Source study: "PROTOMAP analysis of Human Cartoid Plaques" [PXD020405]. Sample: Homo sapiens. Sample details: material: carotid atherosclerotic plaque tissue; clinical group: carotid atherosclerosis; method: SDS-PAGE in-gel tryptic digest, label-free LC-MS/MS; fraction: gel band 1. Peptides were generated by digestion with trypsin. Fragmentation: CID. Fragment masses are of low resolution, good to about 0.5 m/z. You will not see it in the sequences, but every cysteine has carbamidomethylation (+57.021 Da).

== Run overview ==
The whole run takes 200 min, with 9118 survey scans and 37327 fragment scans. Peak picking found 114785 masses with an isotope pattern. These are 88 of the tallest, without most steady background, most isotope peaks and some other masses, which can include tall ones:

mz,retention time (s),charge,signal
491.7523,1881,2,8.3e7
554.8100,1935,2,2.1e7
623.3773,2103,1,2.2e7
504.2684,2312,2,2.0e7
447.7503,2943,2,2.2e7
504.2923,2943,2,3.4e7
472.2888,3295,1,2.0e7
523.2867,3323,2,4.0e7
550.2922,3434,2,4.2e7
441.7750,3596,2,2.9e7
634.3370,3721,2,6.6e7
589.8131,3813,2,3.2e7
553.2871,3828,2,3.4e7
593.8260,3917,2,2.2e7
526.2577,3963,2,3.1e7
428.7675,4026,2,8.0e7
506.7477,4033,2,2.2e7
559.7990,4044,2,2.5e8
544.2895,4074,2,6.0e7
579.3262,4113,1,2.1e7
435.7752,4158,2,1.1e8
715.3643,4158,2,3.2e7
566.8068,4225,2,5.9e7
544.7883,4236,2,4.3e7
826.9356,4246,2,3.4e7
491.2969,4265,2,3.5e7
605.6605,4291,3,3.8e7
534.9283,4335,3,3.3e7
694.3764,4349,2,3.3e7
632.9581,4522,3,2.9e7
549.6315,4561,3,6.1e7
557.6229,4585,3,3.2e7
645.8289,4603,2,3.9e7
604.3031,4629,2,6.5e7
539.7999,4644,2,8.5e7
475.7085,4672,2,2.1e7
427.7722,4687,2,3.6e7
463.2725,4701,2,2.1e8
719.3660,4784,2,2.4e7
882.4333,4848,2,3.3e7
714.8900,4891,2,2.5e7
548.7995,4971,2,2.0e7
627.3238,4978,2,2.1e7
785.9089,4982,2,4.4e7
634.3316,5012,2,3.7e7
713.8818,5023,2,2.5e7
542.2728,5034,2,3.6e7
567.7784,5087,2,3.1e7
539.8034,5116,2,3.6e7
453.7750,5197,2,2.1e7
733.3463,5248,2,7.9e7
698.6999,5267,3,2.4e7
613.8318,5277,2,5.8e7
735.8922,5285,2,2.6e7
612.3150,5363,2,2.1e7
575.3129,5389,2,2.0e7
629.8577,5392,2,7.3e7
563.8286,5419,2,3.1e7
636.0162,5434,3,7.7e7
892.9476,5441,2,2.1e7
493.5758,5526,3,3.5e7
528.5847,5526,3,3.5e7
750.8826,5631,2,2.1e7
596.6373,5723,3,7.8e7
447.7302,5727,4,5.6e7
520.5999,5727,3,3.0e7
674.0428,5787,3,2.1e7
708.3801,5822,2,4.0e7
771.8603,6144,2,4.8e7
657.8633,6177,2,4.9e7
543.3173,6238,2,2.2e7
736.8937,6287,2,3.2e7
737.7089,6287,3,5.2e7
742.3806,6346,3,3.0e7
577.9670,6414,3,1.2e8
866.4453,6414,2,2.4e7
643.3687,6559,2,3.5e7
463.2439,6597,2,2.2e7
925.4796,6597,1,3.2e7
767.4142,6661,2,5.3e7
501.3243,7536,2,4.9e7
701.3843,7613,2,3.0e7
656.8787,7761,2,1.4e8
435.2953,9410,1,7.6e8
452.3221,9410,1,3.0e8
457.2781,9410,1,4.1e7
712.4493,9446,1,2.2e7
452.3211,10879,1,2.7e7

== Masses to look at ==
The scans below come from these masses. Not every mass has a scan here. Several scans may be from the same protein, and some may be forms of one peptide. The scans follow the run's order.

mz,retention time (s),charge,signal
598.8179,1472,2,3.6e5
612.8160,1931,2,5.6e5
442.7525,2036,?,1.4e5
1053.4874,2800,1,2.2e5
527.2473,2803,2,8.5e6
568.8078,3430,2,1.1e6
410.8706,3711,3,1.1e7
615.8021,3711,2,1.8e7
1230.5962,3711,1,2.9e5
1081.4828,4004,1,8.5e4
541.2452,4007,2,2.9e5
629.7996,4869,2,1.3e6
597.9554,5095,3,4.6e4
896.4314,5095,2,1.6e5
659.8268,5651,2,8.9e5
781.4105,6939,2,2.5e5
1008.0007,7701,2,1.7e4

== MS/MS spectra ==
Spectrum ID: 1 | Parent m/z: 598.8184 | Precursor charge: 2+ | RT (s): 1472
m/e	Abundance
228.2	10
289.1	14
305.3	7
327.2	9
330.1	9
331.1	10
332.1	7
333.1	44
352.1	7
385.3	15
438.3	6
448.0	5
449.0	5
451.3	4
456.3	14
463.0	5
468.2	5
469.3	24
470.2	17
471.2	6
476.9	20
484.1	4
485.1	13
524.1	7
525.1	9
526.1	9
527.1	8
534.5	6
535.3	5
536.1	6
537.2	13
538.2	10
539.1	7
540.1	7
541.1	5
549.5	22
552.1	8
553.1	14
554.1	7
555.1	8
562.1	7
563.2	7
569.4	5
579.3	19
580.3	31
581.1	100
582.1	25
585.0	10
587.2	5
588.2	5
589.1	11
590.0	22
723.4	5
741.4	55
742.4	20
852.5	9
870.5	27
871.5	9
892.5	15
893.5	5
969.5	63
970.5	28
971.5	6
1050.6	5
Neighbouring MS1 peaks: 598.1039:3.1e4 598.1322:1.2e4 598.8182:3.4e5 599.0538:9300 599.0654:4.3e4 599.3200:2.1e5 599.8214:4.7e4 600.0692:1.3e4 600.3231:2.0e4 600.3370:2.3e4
Sequences that fit:
#1 VKVEPSHDASK 99%
What each peak is:
b2+	228.2
y3+	305.3
b3+	327.2
b4-H2O+	438.3
b4+	456.3
y10++	549.5
precursor-H2O++	590.0
y7-H2O+	723.4
y7+	741.4
y7+ isotope	742.4
y8-H2O+	852.5
y8+	870.5
y8+ isotope	871.5
b8+	892.5
b8+ isotope	893.5
y9+	969.5
y9+ isotope	970.5
b10+	1050.6

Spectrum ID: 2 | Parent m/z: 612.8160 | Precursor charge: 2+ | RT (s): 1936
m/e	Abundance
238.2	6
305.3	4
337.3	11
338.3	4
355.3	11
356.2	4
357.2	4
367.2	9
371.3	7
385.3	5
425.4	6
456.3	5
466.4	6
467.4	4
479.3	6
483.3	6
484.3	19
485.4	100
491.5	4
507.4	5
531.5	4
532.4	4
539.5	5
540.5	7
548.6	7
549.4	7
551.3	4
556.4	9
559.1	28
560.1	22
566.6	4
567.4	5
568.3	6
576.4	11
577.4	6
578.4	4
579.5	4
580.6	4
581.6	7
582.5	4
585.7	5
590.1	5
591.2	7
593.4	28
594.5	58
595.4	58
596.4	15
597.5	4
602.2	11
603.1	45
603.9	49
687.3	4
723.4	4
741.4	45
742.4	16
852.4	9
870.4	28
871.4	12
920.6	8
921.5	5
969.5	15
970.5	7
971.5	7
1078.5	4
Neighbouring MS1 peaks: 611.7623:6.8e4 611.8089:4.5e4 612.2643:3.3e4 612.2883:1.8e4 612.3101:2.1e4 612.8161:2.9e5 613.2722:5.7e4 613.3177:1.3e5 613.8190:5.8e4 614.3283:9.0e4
Relative to scan 1, the neutral mass is about 28.00 Da heavier. The peaks in common include that scan's y3+, y7+, y8+, y9+ and y10++. Shifted by that mass: scan 1's b3+ to 355.3, b4+ to 484.3, b8+ to 920.6, b10+ to 1078.5.
Sequences that fit:
#1 (fo)-VKVEPSHDASK 75%
What each peak is:
b2-H2O+	238.2
y3+	305.3
b3-H2O+	337.3
b3+	355.3
y7++	371.3
a4+	456.3
b4-H2O+	466.4
b4+	484.3
y9++	485.4
y10++	549.4
precursor-H2O++	603.9
y7-H2O+	723.4
y7+	741.4
y7+ isotope	742.4
y8-H2O+	852.4
y8+	870.4
y8+ isotope	871.4
b8+	920.6
b8+ isotope	921.5
y9+	969.5
y9+ isotope	970.5
b10+	1078.5

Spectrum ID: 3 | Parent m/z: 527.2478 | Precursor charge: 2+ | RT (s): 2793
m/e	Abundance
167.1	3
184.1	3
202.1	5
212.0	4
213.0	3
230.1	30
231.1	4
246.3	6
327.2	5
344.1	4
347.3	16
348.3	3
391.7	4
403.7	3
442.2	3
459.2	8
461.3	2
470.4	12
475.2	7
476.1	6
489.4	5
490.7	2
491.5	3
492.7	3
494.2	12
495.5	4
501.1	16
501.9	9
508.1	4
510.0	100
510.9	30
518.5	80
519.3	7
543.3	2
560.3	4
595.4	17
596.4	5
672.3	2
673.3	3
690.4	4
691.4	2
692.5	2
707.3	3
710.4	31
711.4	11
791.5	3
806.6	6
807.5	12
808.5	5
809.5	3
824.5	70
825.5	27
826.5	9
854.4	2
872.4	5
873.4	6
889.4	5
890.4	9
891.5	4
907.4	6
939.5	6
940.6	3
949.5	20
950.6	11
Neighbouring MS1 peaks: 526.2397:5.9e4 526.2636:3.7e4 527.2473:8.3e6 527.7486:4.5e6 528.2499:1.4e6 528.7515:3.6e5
Sequences that fit:
#1 NDNDTFTVK 99%
What each peak is:
a2+	202.1
b2-H2O+	212.0
b2+	230.1
y2+	246.3
b3-NH3+	327.2
b3+	344.1
y3+	347.3
b4-NH3+	442.2
b4+	459.2
y8++	470.4
y4+	494.2
precursor-H2O++	518.5
b5-NH3+	543.3
b5+	560.3
y5+	595.4
y5+ isotope	596.4
b6+	707.3
y6+	710.4
y6+ isotope	711.4
y7-NH3+	807.5
y7+	824.5
y7+ isotope	825.5
b8-H2O+	889.4
b8-NH3+	890.4
b8-NH3+ isotope	891.5
b8+	907.4
y8+	939.5
y8+ isotope	940.6

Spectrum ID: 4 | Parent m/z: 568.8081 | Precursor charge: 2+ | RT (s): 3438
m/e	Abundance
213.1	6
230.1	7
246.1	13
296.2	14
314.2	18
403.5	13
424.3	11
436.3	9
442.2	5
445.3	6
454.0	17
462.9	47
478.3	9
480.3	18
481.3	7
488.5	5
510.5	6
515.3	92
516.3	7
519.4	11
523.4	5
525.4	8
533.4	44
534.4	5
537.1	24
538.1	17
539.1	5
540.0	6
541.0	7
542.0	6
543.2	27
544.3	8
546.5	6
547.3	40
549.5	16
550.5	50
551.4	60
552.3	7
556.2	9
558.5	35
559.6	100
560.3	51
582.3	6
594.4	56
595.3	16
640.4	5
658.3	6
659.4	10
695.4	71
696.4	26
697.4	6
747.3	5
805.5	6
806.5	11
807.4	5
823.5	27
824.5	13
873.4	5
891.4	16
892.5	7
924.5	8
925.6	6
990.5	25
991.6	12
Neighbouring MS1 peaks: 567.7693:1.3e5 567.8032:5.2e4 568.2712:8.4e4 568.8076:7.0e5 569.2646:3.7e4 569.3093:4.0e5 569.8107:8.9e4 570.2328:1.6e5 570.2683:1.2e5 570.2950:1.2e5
Sequences that fit:
#1 (fo)-ALTQTGGPHVK 70%
What each peak is:
b2+	213.1
y2+	246.1
b3-H2O+	296.2
b3+	314.2
b4-H2O+	424.3
b4+	442.2
y9++	462.9
y4+	480.3
y4+ isotope	481.3
y10++	519.4
b5-H2O+	525.4
b5+	543.2
b5+ isotope	544.3
precursor-H2O++	559.6
b6-H2O+	582.3
y6+	594.4
y6+ isotope	595.3
b7-NH3+	640.4
y7+	695.4
y7+ isotope	696.4
y8-H2O+	805.5
y8+	823.5
y8+ isotope	824.5
b9-H2O+	873.4
b9+	891.4
b9+ isotope	892.5
y9+	924.5
b10+	990.5
b10+ isotope	991.6

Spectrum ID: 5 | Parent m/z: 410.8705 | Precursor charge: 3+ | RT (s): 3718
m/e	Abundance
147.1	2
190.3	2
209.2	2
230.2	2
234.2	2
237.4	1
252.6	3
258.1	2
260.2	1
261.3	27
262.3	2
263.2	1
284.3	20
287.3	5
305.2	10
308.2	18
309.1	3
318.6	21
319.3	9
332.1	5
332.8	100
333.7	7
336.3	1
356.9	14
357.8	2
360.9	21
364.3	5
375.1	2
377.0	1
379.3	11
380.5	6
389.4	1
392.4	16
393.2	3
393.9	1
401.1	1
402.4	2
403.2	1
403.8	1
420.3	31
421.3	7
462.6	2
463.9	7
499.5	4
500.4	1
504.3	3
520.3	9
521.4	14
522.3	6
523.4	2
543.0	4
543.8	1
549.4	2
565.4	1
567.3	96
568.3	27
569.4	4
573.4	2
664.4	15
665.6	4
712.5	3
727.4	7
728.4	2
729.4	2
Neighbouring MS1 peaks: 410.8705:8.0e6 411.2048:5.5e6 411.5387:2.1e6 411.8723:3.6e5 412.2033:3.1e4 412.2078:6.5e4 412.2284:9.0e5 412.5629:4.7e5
Sequences that fit:
#1 AHVVPCFDASK 98%
What each peak is:
b2+	209.2
y2+	234.2
b5++	252.6
y5++	284.3
y3+	305.2
b3+	308.2
b6++	332.8
y6++	364.3
a4+	379.3
y4+	420.3
y4+ isotope	421.3
b8++	463.9
b5+	504.3
b10++	543.0
y5+	567.3
y5+ isotope	568.3
b6+	664.4
b6+ isotope	665.6
y6+	727.4
y6+ isotope	728.4

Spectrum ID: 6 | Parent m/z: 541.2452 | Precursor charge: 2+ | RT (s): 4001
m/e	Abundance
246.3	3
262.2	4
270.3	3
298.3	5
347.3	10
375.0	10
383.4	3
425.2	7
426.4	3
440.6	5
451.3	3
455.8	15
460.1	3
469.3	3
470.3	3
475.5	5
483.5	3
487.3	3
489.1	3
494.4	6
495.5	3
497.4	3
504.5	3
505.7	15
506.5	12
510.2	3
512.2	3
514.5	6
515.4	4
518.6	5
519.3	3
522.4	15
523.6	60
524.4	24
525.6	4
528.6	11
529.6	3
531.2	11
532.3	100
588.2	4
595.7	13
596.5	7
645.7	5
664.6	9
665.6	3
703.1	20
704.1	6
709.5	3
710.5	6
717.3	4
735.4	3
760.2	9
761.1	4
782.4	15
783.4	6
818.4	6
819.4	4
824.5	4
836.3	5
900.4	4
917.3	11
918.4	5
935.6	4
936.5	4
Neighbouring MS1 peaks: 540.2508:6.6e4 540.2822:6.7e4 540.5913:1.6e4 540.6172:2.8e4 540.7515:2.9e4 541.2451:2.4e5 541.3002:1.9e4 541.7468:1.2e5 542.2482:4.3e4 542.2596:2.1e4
Against scan 3, the neutral mass is about 27.99 Da heavier. Shared peaks include that scan's y2+, y3+, y4+, y5+, y6+ and y7+. Moved by the same mass: that scan's b4+ to 487.3, b5+ to 588.2, b6+ to 735.4, b8+ to 935.6.
Sequences that fit:
#1 (fo)-NDNDTFTVK 85%
What each peak is:
y2+	246.3
y3+	347.3
b4-H2O+	469.3
b4+	487.3
y4+	494.4
precursor-H2O++	532.3
b5+	588.2
y5+	595.7
y6+	710.5
b6-H2O+	717.3
b6+	735.4
b7-H2O+	818.4
y7+	824.5
b7+	836.3
b8-H2O+	917.3
b8+	935.6

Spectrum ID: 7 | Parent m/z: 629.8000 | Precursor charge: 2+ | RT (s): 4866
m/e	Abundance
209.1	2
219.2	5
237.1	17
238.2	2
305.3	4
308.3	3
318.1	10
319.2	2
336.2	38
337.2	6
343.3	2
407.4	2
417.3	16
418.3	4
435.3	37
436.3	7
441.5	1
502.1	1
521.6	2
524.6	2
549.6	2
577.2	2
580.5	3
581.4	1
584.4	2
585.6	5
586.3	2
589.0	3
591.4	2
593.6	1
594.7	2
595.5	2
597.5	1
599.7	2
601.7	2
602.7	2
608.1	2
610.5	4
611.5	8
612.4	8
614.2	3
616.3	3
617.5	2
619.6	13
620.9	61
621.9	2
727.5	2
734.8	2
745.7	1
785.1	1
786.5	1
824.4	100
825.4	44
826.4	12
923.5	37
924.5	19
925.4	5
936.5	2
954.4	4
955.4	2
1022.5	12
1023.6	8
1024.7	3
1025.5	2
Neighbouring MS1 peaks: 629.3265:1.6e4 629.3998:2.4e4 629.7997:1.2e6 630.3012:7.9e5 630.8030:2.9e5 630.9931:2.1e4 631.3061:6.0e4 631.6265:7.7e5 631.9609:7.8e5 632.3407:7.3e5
Against scan 5, the neutral mass is about 28.00 Da heavier. The peaks in common include that scan's y3+. Moved by the same mass: that scan's b2+ to 237.1, b3+ to 336.2.
Sequences that fit:
#1 (fo)-AHVVPCFDASK 65%
What each peak is:
b2-H2O+	219.2
b2+	237.1
y3+	305.3
a3+	308.3
b3-H2O+	318.1
b3+	336.2
a4+	407.4
b4-H2O+	417.3
b4-H2O+ isotope	418.3
b4+	435.3
b4+ isotope	436.3
y10++	580.5
precursor-H2O++	620.9
y7+	824.4
y7+ isotope	825.4
y8+	923.5
y8+ isotope	924.5
b8+	954.4
b8+ isotope	955.4
y9+	1022.5
y9+ isotope	1023.6

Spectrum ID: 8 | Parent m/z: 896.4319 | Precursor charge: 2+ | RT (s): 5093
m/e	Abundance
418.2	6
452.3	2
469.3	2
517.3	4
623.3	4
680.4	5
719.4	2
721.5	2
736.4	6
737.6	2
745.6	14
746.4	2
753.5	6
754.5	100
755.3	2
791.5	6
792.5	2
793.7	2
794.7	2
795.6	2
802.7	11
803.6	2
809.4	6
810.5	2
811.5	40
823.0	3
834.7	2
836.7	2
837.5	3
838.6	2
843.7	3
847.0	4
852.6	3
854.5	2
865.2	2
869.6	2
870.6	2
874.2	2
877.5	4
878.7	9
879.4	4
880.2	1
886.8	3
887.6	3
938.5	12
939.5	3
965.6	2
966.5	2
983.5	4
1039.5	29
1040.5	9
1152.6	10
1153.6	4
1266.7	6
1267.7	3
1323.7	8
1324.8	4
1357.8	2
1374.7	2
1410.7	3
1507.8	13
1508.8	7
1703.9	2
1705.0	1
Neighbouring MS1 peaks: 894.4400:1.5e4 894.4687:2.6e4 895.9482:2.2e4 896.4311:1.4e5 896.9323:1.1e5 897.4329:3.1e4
Sequences that fit:
#1 VANPSGNLTET(fo)YVQDR 90%
What each peak is:
y3+	418.2
b5-NH3+	452.3
b5+	469.3
y4+	517.3
b7-NH3+	623.3
y5+	680.4
b8-NH3+	736.4
b8-NH3+ isotope	737.6
y13-H2O++	745.6
b8+	753.5
y13++	754.5
y6-H2O+	791.5
y14-H2O++	802.7
y6+	809.4
y6+ isotope	810.5
y14++	811.5
b9-NH3+	837.5
y15++	847.0
b9+	854.5
precursor-H2O++	887.6
y7+	938.5
y7+ isotope	939.5
b10-H2O+	965.6
b10+	983.5
y8+	1039.5
y8+ isotope	1040.5
y9+	1152.6
y9+ isotope	1153.6
y10+	1266.7
y10+ isotope	1267.7
y11+	1323.7
y11+ isotope	1324.8
b13+	1374.7
y12+	1410.7
y13+	1507.8
y13+ isotope	1508.8

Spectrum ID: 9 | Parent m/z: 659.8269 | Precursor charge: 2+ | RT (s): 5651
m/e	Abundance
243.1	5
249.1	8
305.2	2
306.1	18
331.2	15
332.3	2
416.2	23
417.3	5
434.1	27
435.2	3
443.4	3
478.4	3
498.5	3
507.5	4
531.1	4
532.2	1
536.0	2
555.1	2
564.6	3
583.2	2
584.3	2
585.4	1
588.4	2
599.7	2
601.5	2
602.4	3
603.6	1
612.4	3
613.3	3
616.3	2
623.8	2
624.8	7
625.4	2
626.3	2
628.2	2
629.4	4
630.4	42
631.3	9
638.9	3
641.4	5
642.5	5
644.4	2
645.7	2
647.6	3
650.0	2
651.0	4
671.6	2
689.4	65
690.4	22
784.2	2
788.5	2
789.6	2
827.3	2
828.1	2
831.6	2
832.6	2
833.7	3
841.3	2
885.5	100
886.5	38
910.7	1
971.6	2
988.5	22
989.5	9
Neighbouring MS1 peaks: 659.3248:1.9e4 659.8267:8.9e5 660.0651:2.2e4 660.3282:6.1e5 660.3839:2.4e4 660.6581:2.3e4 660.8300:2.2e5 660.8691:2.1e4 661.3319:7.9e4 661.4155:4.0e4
Sequences that fit:
#1 (fo)-YGGQPVPNFPSK 80%
What each peak is:
b2+	249.1
b3+	306.1
y3+	331.2
b4-H2O+	416.2
b4-H2O+ isotope	417.3
b4+	434.1
b4+ isotope	435.2
y8++	443.4
y9++	507.5
b5+	531.1
b5+ isotope	532.2
y11++	564.6
a6+	602.4
b6-H2O+	612.4
b6-NH3+	613.3
b6+	630.4
b6+ isotope	631.3
precursor-H2O++	651.0
y6+	689.4
y6+ isotope	690.4
b8+	841.3
y8+	885.5
y8+ isotope	886.5
b9+	988.5
b9+ isotope	989.5

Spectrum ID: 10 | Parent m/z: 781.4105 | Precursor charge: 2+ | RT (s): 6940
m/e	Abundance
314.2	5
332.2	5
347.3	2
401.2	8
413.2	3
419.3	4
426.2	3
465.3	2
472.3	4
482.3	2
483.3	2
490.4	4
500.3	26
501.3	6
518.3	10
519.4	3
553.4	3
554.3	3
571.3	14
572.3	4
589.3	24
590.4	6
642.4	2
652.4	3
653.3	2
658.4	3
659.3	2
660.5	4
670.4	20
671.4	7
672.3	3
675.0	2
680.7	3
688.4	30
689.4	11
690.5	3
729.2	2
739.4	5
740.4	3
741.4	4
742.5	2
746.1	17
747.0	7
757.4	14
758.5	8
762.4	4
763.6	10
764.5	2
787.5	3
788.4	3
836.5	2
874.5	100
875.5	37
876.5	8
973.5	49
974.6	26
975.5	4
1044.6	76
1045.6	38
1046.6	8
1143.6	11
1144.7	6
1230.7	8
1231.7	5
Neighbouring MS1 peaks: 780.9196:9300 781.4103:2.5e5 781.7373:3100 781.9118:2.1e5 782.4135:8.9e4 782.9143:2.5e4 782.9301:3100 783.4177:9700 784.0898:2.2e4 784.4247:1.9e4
Sequences that fit:
#1 SPFSVAVSPSLDLS(fo)K 50%
#2 SPFSVAVSPS(fo)LDLSK 30%
What each peak is, assuming the first:
b3-H2O+	314.2
b3+	332.2
b4-H2O+	401.2
b4+	419.3
y4-H2O+	472.3
b5-H2O+	500.3
b5+	518.3
b5+ isotope	519.4
b6-H2O+	571.3
b6+	589.3
b6+ isotope	590.4
b7-H2O+	670.4
b7-H2O+ isotope	671.4
b7+	688.4
b8-H2O+	757.4
b8-H2O+ isotope	758.5
y7+	787.5
y8+	874.5
y8+ isotope	875.5
y9+	973.5
y9+ isotope	974.6
y10+	1044.6
y10+ isotope	1045.6
y11+	1143.6
y11+ isotope	1144.7
y12+	1230.7
y12+ isotope	1231.7

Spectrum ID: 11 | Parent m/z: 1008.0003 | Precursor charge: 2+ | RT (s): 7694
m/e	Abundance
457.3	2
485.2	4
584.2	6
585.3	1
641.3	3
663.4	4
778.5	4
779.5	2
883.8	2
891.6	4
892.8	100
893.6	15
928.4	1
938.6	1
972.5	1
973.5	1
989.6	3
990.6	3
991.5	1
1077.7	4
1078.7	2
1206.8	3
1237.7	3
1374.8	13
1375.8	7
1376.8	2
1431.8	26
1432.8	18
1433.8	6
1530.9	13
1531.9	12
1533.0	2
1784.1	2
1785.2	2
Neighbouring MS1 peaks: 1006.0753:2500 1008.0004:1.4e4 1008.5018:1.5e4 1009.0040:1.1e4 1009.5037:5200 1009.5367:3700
Sequences that fit:
#1 CAPGVVGPAEADIDFDIIR 99%
What each peak is:
a5+	457.3
b5+	485.2
b6+	584.2
b6+ isotope	585.3
b7+	641.3
y5+	663.4
y6+	778.5
y6+ isotope	779.5
y7+	891.6
y17++	892.8
y8-NH3+	989.6
y9+	1077.7
y9+ isotope	1078.7
y10+	1206.8
b13+	1237.7
y12+	1374.8
y12+ isotope	1375.8
y13+	1431.8
y13+ isotope	1432.8
y14+	1530.9
y14+ isotope	1531.9

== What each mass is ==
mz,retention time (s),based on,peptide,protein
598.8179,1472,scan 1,VKVEPSHDASK,FLNA
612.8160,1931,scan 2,(fo)-VKVEPSHDASK (uncertain),"FLNA, if the peptide is right"
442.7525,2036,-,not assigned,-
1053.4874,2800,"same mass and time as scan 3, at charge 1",NDNDTFTVK,FLNA (or a close relative)
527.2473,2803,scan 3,NDNDTFTVK,FLNA (or a close relative)
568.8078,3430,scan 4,(fo)-ALTQTGGPHVK (uncertain),"FLNA, if the peptide is right"
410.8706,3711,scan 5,AHVVPCFDASK,FLNA
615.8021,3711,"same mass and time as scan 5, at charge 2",AHVVPCFDASK,FLNA
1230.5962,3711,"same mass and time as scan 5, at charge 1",AHVVPCFDASK,FLNA
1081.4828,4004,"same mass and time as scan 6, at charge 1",(fo)-NDNDTFTVK,FLNA (or a close relative)
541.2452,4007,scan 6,(fo)-NDNDTFTVK,FLNA (or a close relative)
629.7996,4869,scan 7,(fo)-AHVVPCFDASK (uncertain),"FLNA, if the peptide is right"
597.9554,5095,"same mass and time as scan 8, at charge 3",VANPSGNLTET(fo)YVQDR,FLNA
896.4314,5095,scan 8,VANPSGNLTET(fo)YVQDR,FLNA
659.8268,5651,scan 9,(fo)-YGGQPVPNFPSK (uncertain),"FLNA, if the peptide is right"
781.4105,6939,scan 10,SPFSVAVSPSLDLS(fo)K (uncertain),"FLNA, if the peptide is right"
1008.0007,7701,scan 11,CAPGVVGPAEADIDFDIIR,FLNA

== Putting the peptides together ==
- Scans 1, 3, 5, 6, 8 and 11: 5 peptides of Filamin-A (FLNA, P21333). These scans cover residues 810-837, 864-874, 1152-1162 and 1297-1312 of its 2647 residues. 1 of the peptides could also come from a close relative. Scans 2, 4, 7, 9 and 10 may belong here too.